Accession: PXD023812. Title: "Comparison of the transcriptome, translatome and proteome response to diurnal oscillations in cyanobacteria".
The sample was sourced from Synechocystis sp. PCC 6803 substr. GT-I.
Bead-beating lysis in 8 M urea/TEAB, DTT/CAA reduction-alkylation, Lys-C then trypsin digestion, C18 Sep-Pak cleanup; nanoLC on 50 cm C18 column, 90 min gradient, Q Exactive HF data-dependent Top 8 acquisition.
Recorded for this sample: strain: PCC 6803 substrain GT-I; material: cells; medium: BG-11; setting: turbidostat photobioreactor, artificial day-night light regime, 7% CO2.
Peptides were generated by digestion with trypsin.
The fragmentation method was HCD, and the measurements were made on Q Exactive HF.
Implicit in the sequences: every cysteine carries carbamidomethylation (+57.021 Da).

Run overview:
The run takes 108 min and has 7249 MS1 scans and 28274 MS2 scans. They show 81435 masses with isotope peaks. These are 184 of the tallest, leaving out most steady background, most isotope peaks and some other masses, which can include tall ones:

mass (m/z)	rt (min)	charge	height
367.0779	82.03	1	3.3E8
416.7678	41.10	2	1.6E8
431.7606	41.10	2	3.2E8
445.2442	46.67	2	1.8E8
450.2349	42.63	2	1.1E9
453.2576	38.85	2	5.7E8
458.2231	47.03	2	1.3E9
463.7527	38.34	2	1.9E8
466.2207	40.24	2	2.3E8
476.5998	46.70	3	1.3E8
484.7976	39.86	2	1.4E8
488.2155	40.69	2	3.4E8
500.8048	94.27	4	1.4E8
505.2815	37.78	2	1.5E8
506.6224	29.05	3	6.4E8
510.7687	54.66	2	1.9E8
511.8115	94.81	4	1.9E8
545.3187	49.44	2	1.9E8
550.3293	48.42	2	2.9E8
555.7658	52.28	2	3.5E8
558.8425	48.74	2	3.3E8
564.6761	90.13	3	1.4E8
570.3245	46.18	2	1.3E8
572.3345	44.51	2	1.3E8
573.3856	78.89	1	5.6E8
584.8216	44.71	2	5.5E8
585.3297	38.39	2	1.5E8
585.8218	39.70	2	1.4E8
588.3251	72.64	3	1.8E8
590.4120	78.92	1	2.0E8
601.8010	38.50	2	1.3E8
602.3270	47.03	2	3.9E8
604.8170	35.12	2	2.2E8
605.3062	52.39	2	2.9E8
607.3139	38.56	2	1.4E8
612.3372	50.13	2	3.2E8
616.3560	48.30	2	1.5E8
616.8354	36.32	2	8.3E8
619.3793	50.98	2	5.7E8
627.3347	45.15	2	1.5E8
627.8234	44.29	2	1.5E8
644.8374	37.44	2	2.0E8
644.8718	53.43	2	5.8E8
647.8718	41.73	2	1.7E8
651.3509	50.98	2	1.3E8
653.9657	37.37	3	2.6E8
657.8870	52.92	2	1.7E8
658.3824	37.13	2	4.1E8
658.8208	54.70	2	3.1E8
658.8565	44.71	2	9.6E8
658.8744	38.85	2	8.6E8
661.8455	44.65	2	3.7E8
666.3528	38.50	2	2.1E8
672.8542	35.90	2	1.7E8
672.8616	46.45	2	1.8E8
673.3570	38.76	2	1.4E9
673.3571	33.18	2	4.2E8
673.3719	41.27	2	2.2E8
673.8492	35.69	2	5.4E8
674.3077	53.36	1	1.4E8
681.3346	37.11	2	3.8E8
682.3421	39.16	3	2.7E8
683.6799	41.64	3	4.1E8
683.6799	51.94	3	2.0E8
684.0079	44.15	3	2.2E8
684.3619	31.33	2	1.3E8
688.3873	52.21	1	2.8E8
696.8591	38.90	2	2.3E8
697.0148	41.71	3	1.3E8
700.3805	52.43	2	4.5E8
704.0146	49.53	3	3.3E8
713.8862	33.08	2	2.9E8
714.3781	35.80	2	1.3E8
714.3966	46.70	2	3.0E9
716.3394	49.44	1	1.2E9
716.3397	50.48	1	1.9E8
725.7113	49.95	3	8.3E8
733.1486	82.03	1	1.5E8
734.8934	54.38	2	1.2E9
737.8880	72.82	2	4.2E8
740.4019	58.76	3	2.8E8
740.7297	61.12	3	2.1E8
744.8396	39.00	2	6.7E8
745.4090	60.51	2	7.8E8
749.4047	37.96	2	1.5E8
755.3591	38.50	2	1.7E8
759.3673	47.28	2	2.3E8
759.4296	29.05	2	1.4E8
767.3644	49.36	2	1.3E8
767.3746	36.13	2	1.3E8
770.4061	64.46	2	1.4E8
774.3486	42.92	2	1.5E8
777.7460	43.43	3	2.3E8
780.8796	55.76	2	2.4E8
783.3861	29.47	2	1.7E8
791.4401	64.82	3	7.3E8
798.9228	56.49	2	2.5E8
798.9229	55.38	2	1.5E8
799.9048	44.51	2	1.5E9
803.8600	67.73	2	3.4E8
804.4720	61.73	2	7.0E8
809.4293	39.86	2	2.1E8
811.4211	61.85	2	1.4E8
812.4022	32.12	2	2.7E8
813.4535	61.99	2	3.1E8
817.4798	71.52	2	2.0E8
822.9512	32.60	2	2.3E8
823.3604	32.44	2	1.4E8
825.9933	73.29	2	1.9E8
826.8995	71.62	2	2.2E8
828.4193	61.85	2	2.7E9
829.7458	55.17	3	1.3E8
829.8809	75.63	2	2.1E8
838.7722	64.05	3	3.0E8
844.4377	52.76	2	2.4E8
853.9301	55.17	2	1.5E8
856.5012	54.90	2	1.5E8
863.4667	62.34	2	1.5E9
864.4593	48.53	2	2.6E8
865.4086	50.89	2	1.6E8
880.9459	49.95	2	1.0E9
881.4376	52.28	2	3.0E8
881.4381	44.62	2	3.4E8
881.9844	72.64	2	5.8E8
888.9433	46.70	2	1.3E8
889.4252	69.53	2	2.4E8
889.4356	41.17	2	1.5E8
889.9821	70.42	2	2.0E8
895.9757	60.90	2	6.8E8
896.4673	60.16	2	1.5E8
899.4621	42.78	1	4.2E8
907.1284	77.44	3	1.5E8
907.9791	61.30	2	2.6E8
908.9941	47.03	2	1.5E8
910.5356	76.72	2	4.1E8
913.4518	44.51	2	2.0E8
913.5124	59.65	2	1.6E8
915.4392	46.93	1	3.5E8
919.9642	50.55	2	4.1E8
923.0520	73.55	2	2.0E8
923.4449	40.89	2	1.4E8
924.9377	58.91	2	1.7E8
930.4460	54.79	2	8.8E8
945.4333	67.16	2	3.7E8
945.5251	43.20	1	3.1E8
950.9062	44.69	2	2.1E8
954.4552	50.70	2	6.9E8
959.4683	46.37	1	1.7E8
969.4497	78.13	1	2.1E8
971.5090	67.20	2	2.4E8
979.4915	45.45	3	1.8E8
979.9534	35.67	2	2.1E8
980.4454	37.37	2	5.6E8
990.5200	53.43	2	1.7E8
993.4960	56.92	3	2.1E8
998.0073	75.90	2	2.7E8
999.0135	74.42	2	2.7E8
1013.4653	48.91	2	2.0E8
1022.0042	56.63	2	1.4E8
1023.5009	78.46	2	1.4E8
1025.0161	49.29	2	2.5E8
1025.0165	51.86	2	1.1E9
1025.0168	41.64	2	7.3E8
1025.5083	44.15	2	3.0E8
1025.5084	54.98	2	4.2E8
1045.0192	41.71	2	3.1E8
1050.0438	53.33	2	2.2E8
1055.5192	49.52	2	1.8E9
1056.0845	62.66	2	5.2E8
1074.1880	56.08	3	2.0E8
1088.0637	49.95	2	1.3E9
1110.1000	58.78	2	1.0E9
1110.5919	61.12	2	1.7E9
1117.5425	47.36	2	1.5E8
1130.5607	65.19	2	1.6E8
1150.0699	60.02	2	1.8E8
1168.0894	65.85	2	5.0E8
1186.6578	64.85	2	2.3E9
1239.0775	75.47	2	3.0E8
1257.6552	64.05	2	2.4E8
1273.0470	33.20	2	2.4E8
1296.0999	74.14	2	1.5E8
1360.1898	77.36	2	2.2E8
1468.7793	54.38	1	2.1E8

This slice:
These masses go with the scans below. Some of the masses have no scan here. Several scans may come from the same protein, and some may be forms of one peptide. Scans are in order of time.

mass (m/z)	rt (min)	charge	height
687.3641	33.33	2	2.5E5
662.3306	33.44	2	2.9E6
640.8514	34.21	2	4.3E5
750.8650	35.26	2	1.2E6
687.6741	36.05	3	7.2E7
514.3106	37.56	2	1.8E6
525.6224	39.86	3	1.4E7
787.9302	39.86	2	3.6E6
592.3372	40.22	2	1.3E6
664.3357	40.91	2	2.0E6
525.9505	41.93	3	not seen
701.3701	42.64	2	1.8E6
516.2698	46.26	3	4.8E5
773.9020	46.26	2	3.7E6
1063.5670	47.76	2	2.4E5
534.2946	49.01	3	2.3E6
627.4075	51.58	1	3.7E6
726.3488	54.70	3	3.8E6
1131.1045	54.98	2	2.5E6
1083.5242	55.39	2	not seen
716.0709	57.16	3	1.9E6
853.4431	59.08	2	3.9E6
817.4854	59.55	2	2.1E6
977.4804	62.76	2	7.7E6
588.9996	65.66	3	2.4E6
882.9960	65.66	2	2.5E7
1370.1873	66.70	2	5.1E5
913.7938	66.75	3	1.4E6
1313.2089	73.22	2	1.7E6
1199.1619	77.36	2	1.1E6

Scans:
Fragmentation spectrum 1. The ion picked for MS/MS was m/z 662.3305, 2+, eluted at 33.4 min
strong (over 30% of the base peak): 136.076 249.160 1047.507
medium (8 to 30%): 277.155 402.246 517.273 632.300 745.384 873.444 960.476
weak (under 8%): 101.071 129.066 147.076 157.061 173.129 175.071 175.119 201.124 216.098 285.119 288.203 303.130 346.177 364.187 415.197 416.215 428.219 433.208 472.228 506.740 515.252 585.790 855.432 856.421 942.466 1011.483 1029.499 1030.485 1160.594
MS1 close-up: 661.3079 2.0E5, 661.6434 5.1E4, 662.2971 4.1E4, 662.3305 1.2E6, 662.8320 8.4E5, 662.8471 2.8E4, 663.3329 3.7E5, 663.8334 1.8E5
Proposed sequence: YISSQLDDNIR
Match probability: 99%
Ion assignments: [(249.16, "a2"), (1047.51, "y9"), (136.08, "Y immonium"), (277.16, "b2"), (745.38, "y6"), (960.48, "y8"), (632.30, "y5"), (517.27, "y4"), (402.25, "y3"), (873.44, "y7"), (175.12, "y1"), (101.07, "Q immonium"), (364.19, "b3"), (1030.49, "y9-NH3"), (856.42, "y7-NH3"), (1029.50, "y9-H2O"), (1160.59, "y10"), (288.20, "y2"), (428.22, "y7-H2O 2+"), (201.12, "internal-IS"), (303.13, "internal-SSQ"), (216.10, "internal-SQ"), (175.07, "internal-SS"), (173.13, "internal-IS-CO"), (433.21, "b4-H2O"), (346.18, "b3-H2O"), (147.08, "internal-SS-CO"), (416.22, "internal-ISSQ"), (472.23, "y8-NH3 2+"), (515.25, "y9-H2O 2+"), (285.12, "internal-SSQ-H2O"), (157.06, "internal-SS-H2O"), (855.43, "y7-H2O"), (942.47, "y8-H2O")]

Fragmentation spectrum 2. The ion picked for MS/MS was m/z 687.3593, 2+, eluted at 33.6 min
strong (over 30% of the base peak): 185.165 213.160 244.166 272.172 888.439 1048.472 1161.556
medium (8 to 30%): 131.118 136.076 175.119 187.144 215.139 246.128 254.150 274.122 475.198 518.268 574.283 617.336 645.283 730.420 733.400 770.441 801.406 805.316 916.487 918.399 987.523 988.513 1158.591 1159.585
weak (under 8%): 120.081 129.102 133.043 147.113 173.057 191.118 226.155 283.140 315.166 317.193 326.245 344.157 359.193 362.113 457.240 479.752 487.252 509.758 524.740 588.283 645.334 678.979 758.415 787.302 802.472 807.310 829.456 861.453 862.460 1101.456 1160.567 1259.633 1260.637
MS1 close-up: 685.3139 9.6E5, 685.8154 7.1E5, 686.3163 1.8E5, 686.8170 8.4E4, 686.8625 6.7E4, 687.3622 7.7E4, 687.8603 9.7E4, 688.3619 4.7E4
Proposed sequence: LVICSNISQDPK
Match probability: 99%
Ion assignments: [(213.16, "b2"), (185.17, "a2"), (244.17, "y2"), (888.44, "y8"), (1048.47, "y9"), (1161.56, "y10"), (574.28, "y5"), (274.12, "internal-IC"), (801.41, "y7"), (475.20, "internal-ICSN"), (246.13, "internal-IC-CO"), (487.25, "y4"), (359.19, "y3"), (147.11, "y1"), (326.25, "b3"), (362.11, "internal-CSN"), (1260.64, "y11"), (129.10, "y1-H2O"), (226.16, "y2-H2O"), (524.74, "y9 2+"), (315.17, "internal-SNI"), (133.04, "C(cam) immonium")]

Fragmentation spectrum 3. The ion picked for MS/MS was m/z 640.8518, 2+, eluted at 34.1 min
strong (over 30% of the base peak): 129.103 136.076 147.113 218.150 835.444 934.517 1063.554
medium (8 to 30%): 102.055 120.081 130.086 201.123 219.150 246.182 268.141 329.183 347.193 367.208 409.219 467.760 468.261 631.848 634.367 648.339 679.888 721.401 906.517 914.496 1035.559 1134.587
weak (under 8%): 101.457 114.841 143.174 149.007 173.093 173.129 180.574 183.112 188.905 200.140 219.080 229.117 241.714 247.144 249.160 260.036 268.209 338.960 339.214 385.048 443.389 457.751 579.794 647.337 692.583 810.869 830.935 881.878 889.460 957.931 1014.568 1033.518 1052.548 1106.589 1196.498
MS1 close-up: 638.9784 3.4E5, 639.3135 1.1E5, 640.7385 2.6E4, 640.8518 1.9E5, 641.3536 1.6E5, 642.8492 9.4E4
Proposed sequence: [Gln->pyro-Glu]-QRVPGISNVEAK
Match probability: 99%
Ion assignments: [(218.15, "y2"), (1063.55, "b10"), (129.10, "y1-H2O"), (147.11, "y1"), (835.44, "b8"), (934.52, "b9"), (1134.59, "b11"), (268.14, "b2"), (347.19, "y3"), (201.12, "y2-NH3"), (634.37, "b6"), (130.09, "y1-NH3"), (1035.56, "a10"), (329.18, "y3-H2O"), (102.06, "E immonium"), (906.52, "a9"), (914.50, "y9"), (468.26, "b9 2+ isotope"), (721.40, "b7"), (467.76, "b9 2+"), (367.21, "b3"), (631.85, "p-H2O 2+"), (1106.59, "a11"), (200.14, "y2-H2O"), (647.34, "y6"), (339.21, "a3"), (229.12, "internal-VE"), (457.75, "y9 2+")]

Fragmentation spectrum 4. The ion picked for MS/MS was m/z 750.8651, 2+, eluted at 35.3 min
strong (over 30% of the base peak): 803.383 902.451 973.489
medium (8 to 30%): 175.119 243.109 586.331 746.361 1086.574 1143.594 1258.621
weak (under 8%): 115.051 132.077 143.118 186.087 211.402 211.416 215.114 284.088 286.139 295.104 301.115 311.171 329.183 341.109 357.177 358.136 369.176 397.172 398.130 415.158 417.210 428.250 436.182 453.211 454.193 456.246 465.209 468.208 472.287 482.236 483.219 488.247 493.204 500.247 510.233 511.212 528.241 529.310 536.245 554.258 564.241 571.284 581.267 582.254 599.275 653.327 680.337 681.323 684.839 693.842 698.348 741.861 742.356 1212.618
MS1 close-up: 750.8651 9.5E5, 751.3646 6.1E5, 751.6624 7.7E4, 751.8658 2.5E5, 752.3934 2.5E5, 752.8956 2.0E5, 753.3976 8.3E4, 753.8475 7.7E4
Proposed sequence: GGQN[Deamidated]GLAVGCGGPSLR
Match probability: 99%
Ion assignments: [(803.38, "y8"), (973.49, "y10"), (902.45, "y9"), (1258.62, "y13"), (1086.57, "y11"), (586.33, "y6"), (746.36, "y7"), (1143.59, "y12"), (175.12, "y1"), (243.11, "b3"), (357.18, "internal-N[Deamidated]GLA"), (115.05, "b2"), (341.11, "b4-NH3"), (472.29, "y4"), (684.84, "y14-H2O 2+"), (398.13, "b5-NH3"), (286.14, "internal-N[Deamidated]GL"), (529.31, "y5"), (511.21, "b6-NH3"), (599.28, "b7"), (500.25, "a6"), (510.23, "b6-H2O"), (681.32, "b8-NH3"), (581.27, "b7-H2O"), (582.25, "b7-NH3"), (698.35, "b8"), (528.24, "b6"), (680.34, "b8-H2O"), (186.09, "internal-GQ"), (358.14, "b4"), (415.16, "b5"), (215.11, "a3"), (742.36, "p-NH3 2+"), (741.86, "p-H2O 2+"), (693.84, "y14 2+"), (301.12, "internal-GQN[Deamidated]"), (571.28, "a7")]

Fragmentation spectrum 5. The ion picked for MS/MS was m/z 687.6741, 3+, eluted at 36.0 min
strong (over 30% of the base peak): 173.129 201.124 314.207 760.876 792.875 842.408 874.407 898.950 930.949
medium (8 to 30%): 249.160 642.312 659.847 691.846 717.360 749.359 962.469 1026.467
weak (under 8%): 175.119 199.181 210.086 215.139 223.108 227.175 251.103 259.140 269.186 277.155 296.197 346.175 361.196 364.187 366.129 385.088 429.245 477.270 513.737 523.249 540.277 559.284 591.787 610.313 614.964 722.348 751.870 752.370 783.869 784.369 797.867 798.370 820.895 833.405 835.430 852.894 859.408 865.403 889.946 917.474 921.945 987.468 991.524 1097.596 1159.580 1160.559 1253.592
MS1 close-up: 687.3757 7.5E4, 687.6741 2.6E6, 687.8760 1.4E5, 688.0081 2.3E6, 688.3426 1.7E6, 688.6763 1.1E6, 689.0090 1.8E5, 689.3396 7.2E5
Proposed sequence: unidentified

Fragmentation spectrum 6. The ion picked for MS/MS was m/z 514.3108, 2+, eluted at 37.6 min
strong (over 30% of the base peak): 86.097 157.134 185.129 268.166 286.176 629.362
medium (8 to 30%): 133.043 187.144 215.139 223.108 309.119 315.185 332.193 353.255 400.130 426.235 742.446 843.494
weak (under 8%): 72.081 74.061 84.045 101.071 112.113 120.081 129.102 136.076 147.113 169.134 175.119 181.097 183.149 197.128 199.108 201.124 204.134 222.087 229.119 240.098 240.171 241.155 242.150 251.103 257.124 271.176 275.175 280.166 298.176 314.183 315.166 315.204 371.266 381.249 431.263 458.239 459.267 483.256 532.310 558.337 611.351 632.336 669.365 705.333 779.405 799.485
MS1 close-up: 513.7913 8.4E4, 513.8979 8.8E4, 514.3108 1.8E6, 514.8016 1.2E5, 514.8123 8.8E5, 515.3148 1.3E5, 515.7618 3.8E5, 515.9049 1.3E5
Proposed sequence: ALTLPTVQGK
Match probability: 99%
Ion assignments: [(629.36, "y6"), (86.10, "L/I immonium"), (157.13, "a2"), (268.17, "b3-H2O"), (286.18, "b3"), (185.13, "b2"), (315.19, "y6 2+"), (843.49, "y8"), (187.14, "internal-LT-CO"), (742.45, "y7"), (332.19, "y3"), (426.24, "internal-PTVQ"), (215.14, "internal-LT"), (381.25, "b4-H2O"), (431.26, "y4"), (611.35, "y6-H2O"), (101.07, "Q immonium"), (84.05, "Q-NH3 immonium"), (74.06, "T immonium"), (204.13, "y2"), (532.31, "y5"), (314.18, "y3-H2O"), (315.17, "y3-NH3"), (197.13, "internal-LT-H2O"), (72.08, "V immonium"), (147.11, "y1"), (199.11, "internal-PT"), (129.10, "y1-H2O"), (280.17, "internal-PTV-H2O"), (201.12, "internal-TV"), (298.18, "internal-PTV"), (483.26, "internal-PTVQG"), (181.10, "internal-PT-H2O")]

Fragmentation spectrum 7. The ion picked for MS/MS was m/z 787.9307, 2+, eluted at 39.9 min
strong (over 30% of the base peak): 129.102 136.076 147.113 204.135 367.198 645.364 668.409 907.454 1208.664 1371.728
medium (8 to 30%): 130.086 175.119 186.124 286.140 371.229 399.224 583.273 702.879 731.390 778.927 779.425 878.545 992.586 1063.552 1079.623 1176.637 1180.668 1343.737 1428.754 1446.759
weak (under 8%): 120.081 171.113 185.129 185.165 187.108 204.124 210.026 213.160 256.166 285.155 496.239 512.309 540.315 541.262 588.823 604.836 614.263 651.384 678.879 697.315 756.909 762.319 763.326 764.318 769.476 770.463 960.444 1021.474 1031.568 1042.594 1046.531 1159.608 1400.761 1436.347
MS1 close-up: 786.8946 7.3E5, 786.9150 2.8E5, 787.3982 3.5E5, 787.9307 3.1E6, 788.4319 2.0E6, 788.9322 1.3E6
Proposed sequence: LGDILRPLNSEYGK
Match probability: 99%
Ion assignments: [(1208.66, "b11"), (367.20, "y3"), (204.14, "y2"), (1371.73, "b12"), (645.36, "y11 2+"), (129.10, "y1-H2O"), (136.08, "Y immonium"), (907.45, "y8"), (668.41, "b6"), (147.11, "y1"), (1428.75, "b13"), (286.14, "b3"), (779.43, "p-NH3 2+"), (130.09, "y1-NH3"), (186.12, "y2-H2O"), (778.93, "p-H2O 2+"), (1343.74, "a12"), (1180.67, "a11"), (371.23, "a4"), (992.59, "b9"), (731.39, "y13 2+"), (399.22, "b4"), (702.88, "y12 2+"), (1063.55, "y9"), (583.27, "y5"), (878.55, "b8"), (1176.64, "y10"), (1079.62, "b10"), (540.32, "b10 2+"), (171.11, "b2"), (1046.53, "y9-NH3"), (496.24, "y4"), (697.32, "y6"), (541.26, "internal-PLNSE"), (1159.61, "y10-NH3"), (604.84, "b11 2+"), (512.31, "b5"), (1400.76, "a13"), (651.38, "b6-NH3"), (187.11, "y2-NH3"), (588.82, "y10 2+")]

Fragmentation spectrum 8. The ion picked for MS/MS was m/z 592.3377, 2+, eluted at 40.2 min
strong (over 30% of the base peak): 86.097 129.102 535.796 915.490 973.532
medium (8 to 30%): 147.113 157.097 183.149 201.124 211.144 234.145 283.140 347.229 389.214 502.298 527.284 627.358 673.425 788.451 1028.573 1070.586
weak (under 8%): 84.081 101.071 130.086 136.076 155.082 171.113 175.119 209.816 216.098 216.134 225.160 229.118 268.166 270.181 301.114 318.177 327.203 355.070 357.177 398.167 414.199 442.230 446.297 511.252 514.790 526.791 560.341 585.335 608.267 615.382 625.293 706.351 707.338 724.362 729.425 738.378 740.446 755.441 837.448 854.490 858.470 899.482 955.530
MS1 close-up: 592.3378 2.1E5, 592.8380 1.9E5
Proposed sequence: LPGQDLNVLSK
Match probability: 99%
Ion assignments: [(535.80, "y10 2+"), (86.10, "L/I immonium"), (129.10, "y1-H2O"), (973.53, "y9"), (234.15, "y2"), (183.15, "a2"), (201.12, "internal-LS"), (147.11, "y1"), (788.45, "y7"), (527.28, "y10-NH3 2+"), (283.14, "internal-PGQ"), (347.23, "y3"), (211.14, "b2"), (673.43, "y6"), (1070.59, "y10"), (155.08, "internal-PG"), (398.17, "internal-PGQD"), (837.45, "b8"), (229.12, "internal-DL"), (84.08, "K-NH3 immonium"), (101.07, "Q immonium"), (511.25, "b5"), (560.34, "y5"), (955.53, "y9-H2O"), (414.20, "internal-GQDL"), (130.09, "y1-NH3"), (526.79, "y10-H2O 2+"), (216.13, "y2-H2O"), (738.38, "b7"), (446.30, "y4"), (301.11, "internal-GQD"), (327.20, "internal-LNV"), (357.18, "internal-QDL"), (442.23, "internal-DLNV"), (625.29, "internal-PGQDLN"), (268.17, "b3"), (899.48, "y8-NH3")]

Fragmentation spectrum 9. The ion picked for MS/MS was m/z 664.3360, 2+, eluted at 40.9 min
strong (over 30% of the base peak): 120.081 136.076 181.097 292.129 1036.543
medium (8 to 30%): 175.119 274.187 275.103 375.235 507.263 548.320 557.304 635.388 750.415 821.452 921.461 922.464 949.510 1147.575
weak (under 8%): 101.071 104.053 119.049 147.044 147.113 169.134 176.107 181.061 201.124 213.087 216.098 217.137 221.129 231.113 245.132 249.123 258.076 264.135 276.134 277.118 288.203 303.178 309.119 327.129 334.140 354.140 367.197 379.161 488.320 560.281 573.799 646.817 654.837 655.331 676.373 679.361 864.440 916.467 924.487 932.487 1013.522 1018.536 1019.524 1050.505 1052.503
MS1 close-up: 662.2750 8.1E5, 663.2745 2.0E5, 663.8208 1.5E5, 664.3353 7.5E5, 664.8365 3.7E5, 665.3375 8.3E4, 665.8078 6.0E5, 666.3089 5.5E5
Proposed sequence: YQSQADFISIR
Match probability: 99%
Ion assignments: [(136.08, "Y immonium"), (1036.54, "y9"), (292.13, "b2"), (120.08, "F immonium"), (821.45, "y7"), (635.39, "y5"), (175.12, "y1"), (275.10, "b2-NH3"), (750.42, "y6"), (375.24, "y3"), (949.51, "y8"), (1147.58, "y10-NH3"), (573.80, "y10-H2O 2+"), (488.32, "y4"), (216.10, "internal-QS"), (101.07, "Q immonium"), (379.16, "b3"), (1018.54, "y9-H2O"), (1019.52, "y9-NH3"), (655.33, "p-H2O 2+"), (932.49, "y8-NH3"), (264.14, "a2"), (334.14, "internal-ADF"), (288.20, "y2"), (367.20, "y6-NH3 2+"), (201.12, "internal-IS")]
Looks chimeric with: AGFEGGQMPLYR (2+), giving b3 276.13, y4 548.32, y5 679.36, y7 864.44, y8 921.46, y9 1050.51

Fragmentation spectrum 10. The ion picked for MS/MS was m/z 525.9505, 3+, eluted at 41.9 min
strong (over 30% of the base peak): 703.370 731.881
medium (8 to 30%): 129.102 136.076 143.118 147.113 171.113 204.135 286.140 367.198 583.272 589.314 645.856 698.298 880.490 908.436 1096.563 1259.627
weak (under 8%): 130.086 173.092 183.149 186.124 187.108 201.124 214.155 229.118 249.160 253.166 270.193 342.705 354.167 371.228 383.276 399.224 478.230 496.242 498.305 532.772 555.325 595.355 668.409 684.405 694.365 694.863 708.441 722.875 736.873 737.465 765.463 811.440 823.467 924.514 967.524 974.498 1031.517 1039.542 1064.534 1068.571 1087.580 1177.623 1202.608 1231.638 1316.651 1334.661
Relative to scan 7, this peptide measures about 0.98 Da heavier. Shared peaks include scan 7's b3, b4, b6, y1, y2, y3, y4 and y5. Shifted by that mass, divided by the ion's charge: that scan's y6 to 698.30, y8 to 908.44, y9 to 1064.53, y10 to 1177.62, y10 2+ to 589.31.
Proposed sequence: LGDILRPLN[Deamidated]SEYGK
Match probability: 99%
Ion assignments: [(731.88, "y13 2+"), (703.37, "y12 2+"), (645.86, "y11 2+"), (204.14, "y2"), (589.31, "y10 2+"), (367.20, "y3"), (286.14, "b3"), (171.11, "b2"), (583.27, "y5"), (136.08, "Y immonium"), (129.10, "y1-H2O"), (147.11, "y1"), (908.44, "y8"), (143.12, "a2"), (698.30, "y6"), (532.77, "y9 2+"), (186.12, "y2-H2O"), (130.09, "y1-NH3"), (722.88, "y13-H2O 2+"), (201.12, "internal-DI-CO"), (371.23, "a4"), (765.46, "b7"), (498.31, "internal-DILR"), (399.22, "b4"), (229.12, "internal-DI"), (694.86, "y12-NH3 2+"), (496.24, "y4"), (1064.53, "y9"), (383.28, "internal-ILR"), (270.19, "internal-LR"), (668.41, "b6"), (737.47, "a7"), (478.23, "y4-H2O"), (187.11, "y2-NH3"), (1177.62, "y10"), (694.37, "y12-H2O 2+")]

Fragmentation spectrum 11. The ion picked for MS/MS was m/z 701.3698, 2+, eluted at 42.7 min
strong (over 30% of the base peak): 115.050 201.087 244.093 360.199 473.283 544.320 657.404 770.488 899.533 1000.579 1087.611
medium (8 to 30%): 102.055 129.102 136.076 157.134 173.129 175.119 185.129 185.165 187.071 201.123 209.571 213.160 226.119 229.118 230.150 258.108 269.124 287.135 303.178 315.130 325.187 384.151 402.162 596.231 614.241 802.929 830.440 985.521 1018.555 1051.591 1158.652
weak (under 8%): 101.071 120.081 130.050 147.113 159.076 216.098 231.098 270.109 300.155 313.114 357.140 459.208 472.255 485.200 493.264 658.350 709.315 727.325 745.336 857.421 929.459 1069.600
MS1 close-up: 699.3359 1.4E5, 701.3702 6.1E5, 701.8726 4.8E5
Proposed sequence: GGEASTELLALGQR
Match probability: 99%
Ion assignments: [(544.32, "y5"), (1087.61, "y10"), (657.40, "y6"), (1000.58, "y9"), (244.09, "b3"), (360.20, "y3"), (770.49, "y7"), (899.53, "y8"), (473.28, "y4"), (115.05, "b2"), (201.09, "internal-EA"), (315.13, "b4"), (102.06, "E immonium"), (175.12, "y1"), (1158.65, "y11"), (157.13, "internal-LA-CO"), (258.11, "internal-GEA"), (185.13, "internal-LA"), (187.07, "internal-GE"), (402.16, "b5"), (614.24, "b7-H2O"), (384.15, "b5-H2O"), (287.14, "a4"), (303.18, "y2"), (745.34, "b8"), (216.10, "a3"), (1069.60, "y10-H2O"), (727.33, "b8-H2O"), (485.20, "b6-H2O"), (101.07, "Q immonium"), (231.10, "internal-TE"), (159.08, "internal-AS"), (929.46, "b10")]

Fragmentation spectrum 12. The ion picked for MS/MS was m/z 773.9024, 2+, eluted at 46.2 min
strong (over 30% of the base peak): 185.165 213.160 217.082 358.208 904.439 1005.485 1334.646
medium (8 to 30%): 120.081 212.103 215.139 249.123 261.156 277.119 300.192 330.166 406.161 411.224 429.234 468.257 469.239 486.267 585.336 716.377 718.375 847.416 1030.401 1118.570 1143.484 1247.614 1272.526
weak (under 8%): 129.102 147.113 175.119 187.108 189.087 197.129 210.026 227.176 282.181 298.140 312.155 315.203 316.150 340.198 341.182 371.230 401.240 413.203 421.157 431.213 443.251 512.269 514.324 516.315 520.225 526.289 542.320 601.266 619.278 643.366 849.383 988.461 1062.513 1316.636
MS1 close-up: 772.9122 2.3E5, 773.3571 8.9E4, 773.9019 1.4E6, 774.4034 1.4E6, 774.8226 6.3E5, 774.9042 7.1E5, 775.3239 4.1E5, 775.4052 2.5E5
Proposed sequence: LVSELTGMMVQPNK
Match probability: 99%
Ion assignments: [(358.21, "y3"), (185.17, "a2"), (1005.49, "y9"), (904.44, "y8"), (213.16, "b2"), (1334.65, "y12"), (217.08, "internal-SE"), (469.24, "y4-NH3"), (1118.57, "y10"), (330.17, "internal-SEL"), (486.27, "y4"), (716.38, "y6"), (468.26, "y4-H2O"), (429.23, "b4"), (411.22, "b4-H2O"), (300.19, "b3"), (1247.61, "y11"), (585.34, "y5"), (215.14, "internal-LT"), (847.42, "y7"), (212.10, "internal-PN"), (261.16, "y2"), (341.18, "y3-NH3"), (316.15, "internal-VSE"), (129.10, "y1-H2O"), (187.11, "internal-VS"), (340.20, "y3-H2O"), (431.21, "internal-SELT"), (282.18, "b3-H2O"), (147.11, "y1"), (189.09, "internal-SE-CO"), (1316.64, "y12-H2O"), (298.14, "internal-VSE-H2O"), (514.32, "a5"), (312.16, "internal-SEL-H2O"), (401.24, "a4"), (542.32, "b5"), (988.46, "y9-NH3"), (421.16, "internal-TGMM"), (197.13, "internal-LT-H2O"), (643.37, "b6")]

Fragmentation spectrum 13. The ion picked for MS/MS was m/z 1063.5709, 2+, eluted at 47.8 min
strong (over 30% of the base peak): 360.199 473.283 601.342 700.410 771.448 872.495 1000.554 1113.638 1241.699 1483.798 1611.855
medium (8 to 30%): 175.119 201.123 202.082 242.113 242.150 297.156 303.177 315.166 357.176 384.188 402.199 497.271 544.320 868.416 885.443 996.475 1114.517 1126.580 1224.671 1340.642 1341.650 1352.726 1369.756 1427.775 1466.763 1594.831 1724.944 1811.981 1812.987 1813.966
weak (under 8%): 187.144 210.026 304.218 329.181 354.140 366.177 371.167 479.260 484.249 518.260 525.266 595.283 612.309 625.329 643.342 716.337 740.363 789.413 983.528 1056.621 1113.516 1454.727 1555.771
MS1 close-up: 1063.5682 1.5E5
Proposed sequence: NSLSLQNQQLQTAVGALGQR
Match probability: 99%
Ion assignments: [(601.34, "y6"), (1000.55, "y10"), (1483.80, "y14"), (872.50, "y9"), (1113.64, "y11"), (360.20, "y3"), (1241.70, "y12"), (700.41, "y7"), (1611.86, "y15"), (771.45, "y8"), (473.28, "y4"), (384.19, "b4-H2O"), (1369.76, "y13"), (175.12, "y1"), (315.17, "b3"), (402.20, "b4"), (1812.99, "y17 isotope"), (202.08, "b2"), (497.27, "b5-H2O"), (1594.83, "y15-NH3"), (297.16, "b3-H2O"), (1724.94, "y16"), (1811.98, "y17"), (885.44, "b8"), (201.12, "internal-SL"), (1224.67, "y12-NH3"), (544.32, "y5"), (1466.76, "y14-NH3"), (996.48, "b9-NH3"), (868.42, "b8-NH3"), (303.18, "y2"), (242.15, "internal-LQ"), (1126.58, "b10"), (1352.73, "y13-NH3"), (643.34, "b6"), (625.33, "b6-H2O"), (329.18, "internal-SLQ"), (484.25, "internal-LQNQ"), (983.53, "y10-NH3"), (740.36, "b7-NH3"), (371.17, "internal-QNQ")]

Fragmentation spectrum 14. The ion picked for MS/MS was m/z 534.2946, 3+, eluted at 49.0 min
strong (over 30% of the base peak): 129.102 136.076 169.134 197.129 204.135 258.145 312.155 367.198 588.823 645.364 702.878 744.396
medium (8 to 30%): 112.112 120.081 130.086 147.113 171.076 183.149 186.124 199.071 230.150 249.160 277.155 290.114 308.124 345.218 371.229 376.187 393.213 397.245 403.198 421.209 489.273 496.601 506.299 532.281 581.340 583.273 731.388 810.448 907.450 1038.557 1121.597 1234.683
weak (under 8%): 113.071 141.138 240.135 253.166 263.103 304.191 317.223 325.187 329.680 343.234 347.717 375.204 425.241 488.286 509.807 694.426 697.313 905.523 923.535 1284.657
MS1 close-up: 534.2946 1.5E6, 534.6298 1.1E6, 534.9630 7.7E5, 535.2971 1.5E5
Against scan 7, the neutral mass is about 26.02 Da heavier. Recurring here: that scan's y3, y5, y6, y8, y10 2+, y11 2+, y12 2+ and y13 2+. Shifted by that mass: scan 7's b2 to 197.13, b3 to 312.16, b4 to 425.24, b6 to 694.43, b11 to 1234.68.
Proposed sequence: [Delta:H(2)C(2)]-LGDILRPLNSEYGK
Match probability: 75%
Ion assignments: [(588.82, "y10 2+"), (136.08, "Y immonium"), (702.88, "y12 2+"), (645.36, "y11 2+"), (204.14, "y2"), (312.16, "b3"), (169.13, "a2"), (367.20, "y3"), (197.13, "b2"), (129.10, "y1-H2O"), (147.11, "y1"), (907.45, "y8"), (130.09, "y1-NH3"), (731.39, "y13 2+"), (112.11, "a1"), (186.12, "y2-H2O"), (532.28, "y9 2+"), (397.25, "a4"), (1234.68, "b11"), (583.27, "y5"), (347.72, "b6 2+"), (425.24, "b4"), (509.81, "b9 2+"), (694.43, "b6"), (697.31, "y6"), (325.19, "internal-PLN")]

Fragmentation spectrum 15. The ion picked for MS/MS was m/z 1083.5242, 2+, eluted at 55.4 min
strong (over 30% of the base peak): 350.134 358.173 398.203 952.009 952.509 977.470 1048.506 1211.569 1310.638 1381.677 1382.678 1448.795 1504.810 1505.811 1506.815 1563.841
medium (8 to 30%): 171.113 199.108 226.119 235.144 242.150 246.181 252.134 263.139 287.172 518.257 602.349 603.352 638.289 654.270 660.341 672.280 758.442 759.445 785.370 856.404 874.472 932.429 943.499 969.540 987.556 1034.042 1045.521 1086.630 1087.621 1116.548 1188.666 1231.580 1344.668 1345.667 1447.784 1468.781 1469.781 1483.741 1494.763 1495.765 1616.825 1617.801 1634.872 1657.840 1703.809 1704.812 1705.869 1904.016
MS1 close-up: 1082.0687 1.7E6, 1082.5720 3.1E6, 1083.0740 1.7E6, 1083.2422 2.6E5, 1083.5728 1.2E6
Proposed sequence: ALEN[Deamidated]DGALAVYAPLEGGYEGR
Match probability: 85%
Ion assignments: [(1211.57, "y11"), (977.47, "y9"), (1382.68, "b14-NH3"), (1310.64, "y12"), (1381.68, "y13"), (1048.51, "y10"), (350.13, "internal-GYE"), (1495.77, "y14 isotope"), (1494.76, "y14"), (672.28, "b7"), (638.29, "y6"), (856.40, "b9"), (785.37, "b8"), (242.15, "internal-GAL"), (654.27, "b7-H2O")]

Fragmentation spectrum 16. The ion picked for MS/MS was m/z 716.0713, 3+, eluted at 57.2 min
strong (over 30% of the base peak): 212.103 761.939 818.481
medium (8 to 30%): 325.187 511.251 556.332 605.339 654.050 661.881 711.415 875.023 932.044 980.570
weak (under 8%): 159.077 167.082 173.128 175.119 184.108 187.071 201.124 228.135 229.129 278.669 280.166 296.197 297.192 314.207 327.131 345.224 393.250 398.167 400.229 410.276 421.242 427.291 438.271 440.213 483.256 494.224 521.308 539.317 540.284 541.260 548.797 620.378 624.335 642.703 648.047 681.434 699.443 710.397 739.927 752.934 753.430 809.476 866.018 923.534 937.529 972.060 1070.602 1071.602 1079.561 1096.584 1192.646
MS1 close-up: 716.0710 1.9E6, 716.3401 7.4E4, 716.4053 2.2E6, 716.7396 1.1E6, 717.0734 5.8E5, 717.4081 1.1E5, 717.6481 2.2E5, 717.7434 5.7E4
Proposed sequence: ADPNLLTVILPQSLDRQPR
Match probability: 99%
Ion assignments: [(761.94, "y13 2+"), (818.48, "y14 2+"), (212.10, "internal-PN"), (875.02, "y15 2+"), (711.42, "y12 2+"), (325.19, "internal-PNL"), (661.88, "y11 2+"), (932.04, "y16 2+"), (980.57, "y17 2+"), (556.33, "y4"), (511.25, "b5"), (654.05, "y17 3+"), (605.34, "y10 2+"), (548.80, "y9 2+"), (1079.56, "y9-NH3"), (438.27, "internal-PNLL"), (184.11, "internal-PN-CO"), (624.34, "b6"), (398.17, "b4"), (278.67, "y4 2+"), (541.26, "internal-PQSLD"), (159.08, "a2"), (809.48, "y14-H2O 2+"), (937.53, "b9"), (923.53, "y16-NH3 2+"), (201.12, "internal-TV"), (187.07, "b2"), (314.21, "internal-LTV"), (327.13, "internal-DPN"), (173.13, "internal-TV-CO"), (710.40, "p-NH3 3+"), (427.29, "internal-LLTV"), (175.12, "y1"), (228.14, "internal-NL"), (866.02, "y15-H2O 2+"), (1096.58, "y9"), (540.28, "y9-NH3 2+"), (972.06, "y17-NH3 2+"), (1192.65, "y10-NH3"), (483.26, "a5"), (440.21, "internal-DPNL"), (494.22, "b5-NH3"), (753.43, "y13-NH3 2+"), (296.20, "internal-LTV-H2O"), (752.93, "y13-H2O 2+"), (539.32, "internal-PNLLT"), (400.23, "y3")]

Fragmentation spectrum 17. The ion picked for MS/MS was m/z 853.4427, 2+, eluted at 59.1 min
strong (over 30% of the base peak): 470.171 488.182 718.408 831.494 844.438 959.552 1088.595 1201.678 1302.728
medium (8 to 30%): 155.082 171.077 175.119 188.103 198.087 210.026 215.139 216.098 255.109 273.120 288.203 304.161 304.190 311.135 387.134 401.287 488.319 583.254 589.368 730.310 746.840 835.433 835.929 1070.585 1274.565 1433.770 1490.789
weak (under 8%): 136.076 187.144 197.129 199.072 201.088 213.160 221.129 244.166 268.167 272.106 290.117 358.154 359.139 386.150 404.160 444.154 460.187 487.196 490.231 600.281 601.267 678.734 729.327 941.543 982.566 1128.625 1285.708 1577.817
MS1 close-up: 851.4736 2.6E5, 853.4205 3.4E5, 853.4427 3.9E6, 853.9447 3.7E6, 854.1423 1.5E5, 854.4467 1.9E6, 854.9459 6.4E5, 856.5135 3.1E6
Proposed sequence: QSGMTLEQLETSILR
Match probability: 99%
Ion assignments: [(1088.60, "y9"), (844.44, "p-H2O 2+"), (1302.73, "y11"), (959.55, "y8"), (1201.68, "y10"), (831.49, "y7"), (718.41, "y6"), (488.18, "b5-NH3"), (589.37, "y5"), (1490.79, "y13"), (273.12, "b3"), (216.10, "b2"), (175.12, "y1"), (488.32, "y4"), (1433.77, "y12"), (1070.59, "y9-H2O"), (215.14, "internal-TL"), (288.20, "y2"), (401.29, "y3"), (188.10, "a2"), (198.09, "b2-H2O"), (730.31, "b7-NH3"), (387.13, "b4-NH3"), (255.11, "b3-H2O"), (404.16, "b4"), (941.54, "y8-H2O"), (1577.82, "y14"), (187.14, "internal-TL-CO"), (386.15, "b4-H2O"), (729.33, "b7-H2O"), (487.20, "b5-H2O"), (272.11, "internal-GMT-H2O"), (199.07, "b2-NH3"), (601.27, "b6-NH3"), (290.12, "internal-GMT"), (1285.71, "y11-NH3"), (197.13, "internal-TL-H2O"), (600.28, "b6-H2O")]

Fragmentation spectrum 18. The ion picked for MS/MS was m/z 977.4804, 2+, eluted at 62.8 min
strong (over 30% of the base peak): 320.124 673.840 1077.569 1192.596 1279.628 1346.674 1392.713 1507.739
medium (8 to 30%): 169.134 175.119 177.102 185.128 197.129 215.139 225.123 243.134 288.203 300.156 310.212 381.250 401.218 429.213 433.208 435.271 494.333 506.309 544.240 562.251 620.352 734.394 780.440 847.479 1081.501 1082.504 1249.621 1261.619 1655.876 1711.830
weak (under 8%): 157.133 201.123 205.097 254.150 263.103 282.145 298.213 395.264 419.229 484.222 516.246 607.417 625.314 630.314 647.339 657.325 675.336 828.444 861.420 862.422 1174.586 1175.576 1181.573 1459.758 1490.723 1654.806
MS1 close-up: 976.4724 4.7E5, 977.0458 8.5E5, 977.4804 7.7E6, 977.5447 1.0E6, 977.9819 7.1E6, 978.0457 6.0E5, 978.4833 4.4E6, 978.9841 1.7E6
Proposed sequence: ELGFDLSDTELNNAFIR
Match probability: 99%
Ion assignments: [(1279.63, "y11"), (1192.60, "y10"), (1507.74, "y13"), (320.12, "internal-GFD"), (1077.57, "y9"), (1392.71, "y12"), (847.48, "y7"), (544.24, "b5-H2O"), (734.39, "y6"), (215.14, "a2"), (175.12, "y1"), (225.12, "b2-H2O"), (435.27, "y3"), (300.16, "b3"), (1711.83, "y15"), (177.10, "internal-GF-CO"), (620.35, "y5"), (243.13, "b2"), (433.21, "internal-LGFD"), (429.21, "b4-H2O"), (506.31, "y4"), (1261.62, "y11-H2O"), (562.25, "b5"), (288.20, "y2"), (205.10, "internal-GF"), (263.10, "internal-FD"), (657.33, "b6-H2O"), (675.34, "b6"), (201.12, "internal-LS"), (1654.81, "y14"), (1175.58, "y10-NH3"), (1174.59, "y10-H2O"), (1490.72, "y13-NH3"), (647.34, "a6"), (282.15, "b3-H2O")]
Looks chimeric with: AIIPVLPPQEDFPYVVR (2+), giving b2 185.13, b3 298.21, b4 395.26, b5 494.33, b6 607.42, y6 780.44, y10 1249.62, y11 1346.67, y12 1459.76, y14 1655.88

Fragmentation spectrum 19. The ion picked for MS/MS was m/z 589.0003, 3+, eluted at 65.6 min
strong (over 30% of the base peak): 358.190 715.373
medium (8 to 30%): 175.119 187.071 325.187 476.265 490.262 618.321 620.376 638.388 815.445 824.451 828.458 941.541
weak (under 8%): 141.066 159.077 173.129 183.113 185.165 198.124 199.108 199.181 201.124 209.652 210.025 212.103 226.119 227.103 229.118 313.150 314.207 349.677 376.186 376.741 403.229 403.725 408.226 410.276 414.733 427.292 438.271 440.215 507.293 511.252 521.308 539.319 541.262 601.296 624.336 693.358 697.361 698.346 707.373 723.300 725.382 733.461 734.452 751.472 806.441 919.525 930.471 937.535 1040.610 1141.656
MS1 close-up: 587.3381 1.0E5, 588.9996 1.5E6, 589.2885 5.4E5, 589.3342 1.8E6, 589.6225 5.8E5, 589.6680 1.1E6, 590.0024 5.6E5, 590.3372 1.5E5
Compared with scan 16, this peptide measures about 381.21 Da lighter. The peaks in common include scan 16's b2, b5, b6, b9 and y1. Shifted by that mass, divided by the ion's charge: that scan's y9 to 715.37 (y6 here), y9 2+ to 358.19 (y6 2+ here), y10 2+ to 414.73 (y7 2+ here).
Proposed sequence: ADPNLLTVILPQSLDR
Match probability: 99%
Ion assignments: [(715.37, "y6"), (358.19, "y6 2+"), (828.46, "y7"), (490.26, "y4"), (175.12, "y1"), (325.19, "internal-PNL"), (638.39, "internal-PNLLTV"), (618.32, "y5"), (941.54, "y8"), (824.45, "b8"), (187.07, "b2"), (212.10, "internal-PN"), (806.44, "b8-H2O"), (438.27, "internal-PNLL"), (201.12, "internal-TV"), (159.08, "a2"), (226.12, "internal-PQ"), (624.34, "b6"), (511.25, "b5"), (349.68, "y6-NH3 2+"), (539.32, "internal-PNLLT"), (414.73, "y7 2+"), (1141.66, "y10"), (707.37, "b7-H2O"), (725.38, "b7"), (937.54, "b9"), (697.36, "y6-H2O"), (314.21, "internal-LTV"), (698.35, "y6-NH3"), (229.12, "internal-LD"), (403.23, "y3"), (601.30, "y5-NH3"), (1040.61, "y9"), (173.13, "internal-TV-CO"), (313.15, "internal-PQS"), (183.11, "internal-TV-H2O"), (427.29, "internal-LLTV"), (919.53, "b9-H2O"), (198.12, "internal-PQ-CO"), (440.22, "internal-DPNL"), (541.26, "internal-PQSLD")]

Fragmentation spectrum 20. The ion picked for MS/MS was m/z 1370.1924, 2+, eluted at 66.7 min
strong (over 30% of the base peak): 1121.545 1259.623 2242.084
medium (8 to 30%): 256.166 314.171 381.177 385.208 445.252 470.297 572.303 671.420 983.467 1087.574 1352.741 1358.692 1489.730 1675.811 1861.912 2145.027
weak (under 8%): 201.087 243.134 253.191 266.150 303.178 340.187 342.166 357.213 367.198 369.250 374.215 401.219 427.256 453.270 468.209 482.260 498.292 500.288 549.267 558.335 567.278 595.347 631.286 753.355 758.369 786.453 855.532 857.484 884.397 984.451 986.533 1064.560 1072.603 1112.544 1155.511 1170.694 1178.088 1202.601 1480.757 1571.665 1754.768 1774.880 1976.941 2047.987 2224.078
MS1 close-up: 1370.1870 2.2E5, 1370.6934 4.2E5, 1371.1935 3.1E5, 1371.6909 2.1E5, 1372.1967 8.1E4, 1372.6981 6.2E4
Proposed sequence: ALAELPPADSVWMVGDTEADILAAQR
Match probability: 99%
Ion assignments: [(1121.55, "y21 2+"), (2242.08, "y21"), (1259.62, "y12"), (385.21, "b4"), (1675.81, "y15"), (1358.69, "y13"), (1489.73, "y14"), (1087.57, "y10"), (381.18, "internal-PPAD"), (314.17, "internal-LAE"), (2145.03, "y20"), (1861.91, "y17"), (671.42, "y6"), (470.30, "a5"), (445.25, "y4"), (256.17, "b3"), (201.09, "internal-AE"), (567.28, "internal-PPADSV"), (558.34, "y5"), (498.29, "b5"), (1976.94, "y18"), (357.21, "a4"), (374.22, "y3"), (1774.88, "y16"), (266.15, "internal-PPA"), (1112.54, "y21-H2O 2+"), (857.48, "y8"), (1202.60, "y11"), (468.21, "internal-PPADS"), (427.26, "internal-LAEL"), (2224.08, "y21-H2O"), (595.35, "b6"), (303.18, "y2"), (786.45, "y7"), (1480.76, "b14"), (2047.99, "y19"), (986.53, "y9"), (243.13, "internal-EL"), (369.25, "internal-ILAA"), (1064.56, "b11"), (367.20, "b4-H2O"), (1178.09, "y22 2+"), (340.19, "internal-ELP")]

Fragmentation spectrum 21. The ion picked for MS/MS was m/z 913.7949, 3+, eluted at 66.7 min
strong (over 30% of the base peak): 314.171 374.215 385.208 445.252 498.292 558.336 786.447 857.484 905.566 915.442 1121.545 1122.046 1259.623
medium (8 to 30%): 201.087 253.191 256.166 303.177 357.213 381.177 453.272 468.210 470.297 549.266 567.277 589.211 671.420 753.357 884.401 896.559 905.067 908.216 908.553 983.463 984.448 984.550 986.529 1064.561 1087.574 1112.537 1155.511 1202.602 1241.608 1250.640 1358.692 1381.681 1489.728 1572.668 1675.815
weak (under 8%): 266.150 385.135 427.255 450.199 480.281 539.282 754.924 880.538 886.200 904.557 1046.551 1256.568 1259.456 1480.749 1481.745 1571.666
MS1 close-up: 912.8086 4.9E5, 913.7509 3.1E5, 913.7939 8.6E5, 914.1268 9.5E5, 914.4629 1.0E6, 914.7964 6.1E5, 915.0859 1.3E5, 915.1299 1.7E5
Same neutral mass as scan 20, at another charge and at about the same time. Recurring here: that scan's y9, y10, y11, y12, y13, y14, y15 and y21 2+.
Proposed sequence: ALAELPPADSVWMVGDTEADILAAQR
Match probability: 99%
Ion assignments: [(1259.62, "y12"), (1122.05, "y21 2+ isotope"), (385.21, "b4"), (1121.55, "y21 2+"), (445.25, "y4"), (857.48, "y8"), (558.34, "y5"), (498.29, "b5"), (314.17, "internal-LAE"), (786.45, "y7"), (374.22, "y3"), (671.42, "y6"), (1358.69, "y13"), (1087.57, "y10"), (381.18, "internal-PPAD"), (986.53, "y9"), (1202.60, "y11"), (256.17, "b3"), (470.30, "a5"), (201.09, "internal-AE"), (1112.54, "y21-H2O 2+"), (567.28, "internal-PPADSV"), (1064.56, "b11"), (1250.64, "b12"), (303.18, "y2"), (1489.73, "y14"), (1675.82, "y15"), (468.21, "internal-PPADS"), (1241.61, "y12-H2O"), (1381.68, "b13"), (357.21, "a4"), (1046.55, "b11-H2O"), (266.15, "internal-PPA"), (427.26, "internal-LAEL"), (1481.75, "b14 isotope"), (480.28, "b5-H2O"), (1480.75, "b14")]

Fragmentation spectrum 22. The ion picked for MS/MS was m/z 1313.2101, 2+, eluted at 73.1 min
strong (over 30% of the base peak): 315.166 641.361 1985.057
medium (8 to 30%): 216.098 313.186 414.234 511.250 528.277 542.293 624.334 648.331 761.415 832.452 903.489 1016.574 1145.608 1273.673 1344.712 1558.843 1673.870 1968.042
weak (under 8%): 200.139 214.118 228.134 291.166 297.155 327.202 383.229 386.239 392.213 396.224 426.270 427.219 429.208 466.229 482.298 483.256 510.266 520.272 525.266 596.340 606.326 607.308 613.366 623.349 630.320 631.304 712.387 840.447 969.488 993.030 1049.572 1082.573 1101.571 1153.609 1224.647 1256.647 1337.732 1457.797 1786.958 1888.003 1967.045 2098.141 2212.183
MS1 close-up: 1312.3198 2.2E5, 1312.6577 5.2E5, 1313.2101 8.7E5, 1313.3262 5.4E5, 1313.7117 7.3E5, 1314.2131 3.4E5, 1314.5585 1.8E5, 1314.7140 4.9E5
Proposed sequence: SQVVNIPTLDTLAQELAAIQQTGSK
Match probability: 99%
Ion assignments: [(1985.06, "y19"), (641.36, "b6"), (315.17, "b3"), (216.10, "b2"), (528.28, "b5"), (832.45, "y8"), (648.33, "y6"), (1344.71, "y13"), (903.49, "y9"), (624.33, "b6-NH3"), (414.23, "b4"), (761.42, "y7"), (1673.87, "y16"), (1145.61, "y11"), (1016.57, "y10"), (1273.67, "y12"), (511.25, "b5-NH3"), (1558.84, "y15"), (313.19, "internal-VVN"), (1968.04, "y19-NH3"), (623.35, "b6-H2O"), (993.03, "y19 2+"), (1967.05, "y19-H2O"), (2212.18, "y21"), (613.37, "a6"), (392.21, "y4"), (631.30, "y6-NH3"), (1457.80, "y14"), (520.27, "y5"), (2098.14, "y20"), (510.27, "b5-H2O"), (327.20, "internal-QVV"), (427.22, "internal-PTLD"), (426.27, "internal-VVNI"), (1786.96, "y17"), (214.12, "internal-VN"), (291.17, "y3"), (228.13, "internal-QV"), (1888.00, "y18"), (1256.65, "y12-NH3"), (297.16, "b3-H2O"), (386.24, "a4"), (200.14, "internal-QV-CO"), (396.22, "b4-H2O"), (630.32, "y6-H2O"), (1049.57, "y20 2+")]

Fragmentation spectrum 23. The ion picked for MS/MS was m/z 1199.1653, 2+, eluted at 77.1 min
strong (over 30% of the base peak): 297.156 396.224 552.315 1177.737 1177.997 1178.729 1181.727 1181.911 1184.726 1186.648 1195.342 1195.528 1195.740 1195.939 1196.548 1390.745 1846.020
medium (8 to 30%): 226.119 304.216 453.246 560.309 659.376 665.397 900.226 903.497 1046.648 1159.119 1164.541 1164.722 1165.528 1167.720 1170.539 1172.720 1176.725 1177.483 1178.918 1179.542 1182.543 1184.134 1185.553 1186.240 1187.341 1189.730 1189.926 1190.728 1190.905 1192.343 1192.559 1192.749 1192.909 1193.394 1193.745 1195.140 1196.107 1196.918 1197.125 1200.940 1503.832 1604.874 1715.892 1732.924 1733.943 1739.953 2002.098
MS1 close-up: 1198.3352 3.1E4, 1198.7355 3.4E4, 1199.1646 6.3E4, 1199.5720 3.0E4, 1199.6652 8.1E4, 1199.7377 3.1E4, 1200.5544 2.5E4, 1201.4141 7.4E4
Proposed sequence: PQAVGVIQTLGFPSVLAAADAMLK
Match probability: 90%
Ion assignments: [(1186.65, "y12"), (1390.75, "y14"), (396.22, "b4"), (297.16, "b3"), (552.32, "b6"), (1846.02, "y18"), (226.12, "b2"), (1604.87, "y16"), (665.40, "b7"), (1503.83, "y15"), (453.25, "b5"), (1732.92, "y17"), (2002.10, "y20"), (1715.89, "y17-NH3"), (903.50, "y9")]

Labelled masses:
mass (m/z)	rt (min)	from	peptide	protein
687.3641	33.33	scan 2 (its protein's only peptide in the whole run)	LVICSNISQDPK	Sll0267 protein (P74400) (rests on one peptide)
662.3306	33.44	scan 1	YISSQLDDNIR	peptidylprolyl isomerase (Q55780)
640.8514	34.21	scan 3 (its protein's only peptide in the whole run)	[Gln->pyro-Glu]-QRVPGISNVEAK	Slr5023 protein (Q6ZEV7) (rests on one peptide)
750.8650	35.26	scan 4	GGQN[Deamidated]GLAVGCGGPSLR	slr0863
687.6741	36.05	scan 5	unknown	-
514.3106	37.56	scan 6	ALTLPTVQGK	slr0863
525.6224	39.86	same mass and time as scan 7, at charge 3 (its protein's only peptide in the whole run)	LGDILRPLNSEYGK	psbH (rests on one peptide)
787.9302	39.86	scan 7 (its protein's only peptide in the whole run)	LGDILRPLNSEYGK	psbH (rests on one peptide)
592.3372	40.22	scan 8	LPGQDLNVLSK	Slr0586 protein (P74722)
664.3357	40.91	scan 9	YQSQADFISIR	slr0863
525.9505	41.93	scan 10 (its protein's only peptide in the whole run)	LGDILRPLN[Deamidated]SEYGK	psbH (rests on one peptide)
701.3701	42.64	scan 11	GGEASTELLALGQR	histidine kinase (Q55443)
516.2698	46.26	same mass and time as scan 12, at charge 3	LVSELTGMMVQPNK	leuA
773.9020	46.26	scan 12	LVSELTGMMVQPNK	leuA
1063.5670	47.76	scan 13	NSLSLQNQQLQTAVGALGQR	histidine kinase (Q55443)
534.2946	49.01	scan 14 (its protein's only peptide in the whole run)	[Delta:H(2)C(2)]-LGDILRPLNSEYGK (uncertain)	psbH, if the peptide is right (rests on one peptide)
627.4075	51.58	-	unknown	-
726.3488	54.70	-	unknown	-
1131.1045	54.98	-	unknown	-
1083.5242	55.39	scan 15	ALEN[Deamidated]DGALAVYAPLEGGYEGR	ndhN
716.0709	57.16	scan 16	ADPNLLTVILPQSLDRQPR	Slr1926 protein (P74478)
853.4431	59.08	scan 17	QSGMTLEQLETSILR	peptidylprolyl isomerase (Q55780)
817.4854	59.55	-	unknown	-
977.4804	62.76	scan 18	ELGFDLSDTELNNAFIR	leuA
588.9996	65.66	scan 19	ADPNLLTVILPQSLDR	Slr1926 protein (P74478)
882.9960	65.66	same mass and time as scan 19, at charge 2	ADPNLLTVILPQSLDR	Slr1926 protein (P74478)
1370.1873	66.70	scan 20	ALAELPPADSVWMVGDTEADILAAQR	Slr0586 protein (P74722)
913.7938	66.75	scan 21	ALAELPPADSVWMVGDTEADILAAQR	Slr0586 protein (P74722)
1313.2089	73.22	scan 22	SQVVNIPTLDTLAQELAAIQQTGSK	Slr1926 protein (P74478)
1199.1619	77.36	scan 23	PQAVGVIQTLGFPSVLAAADAMLK	ccmK3

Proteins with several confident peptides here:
- Scans 1 and 17: 2 peptides of peptidylprolyl isomerase (slr0208, Q55780). These scans cover residues 75-89 and 207-217 of its 259 residues.
- Scans 4, 6 and 9: 3 peptides of Metalloprotease slr0863 (slr0863, P73754). These scans cover residues 17-27, 219-228 and 437-452 of its 463 residues.
- Scans 8, 20 and 21: 2 peptides of Slr0586 protein (slr0586, P74722). These scans cover residues 59-69 and 188-213 of its 257 residues.
- Scans 11 and 13: 2 peptides of histidine kinase (sll0043, Q55443). These scans cover residues 587-600 and 787-806 of its 1402 residues.
- Scans 12 and 18: 2 peptides of 2-isopropylmalate synthase (leuA, P48576). These scans cover residues 289-302 and 360-376 of its 533 residues.
- Scans 16, 19 and 22: 3 peptides of Slr1926 protein (slr1926, P74478). These scans cover residues 58-82 and 133-151 of its 223 residues.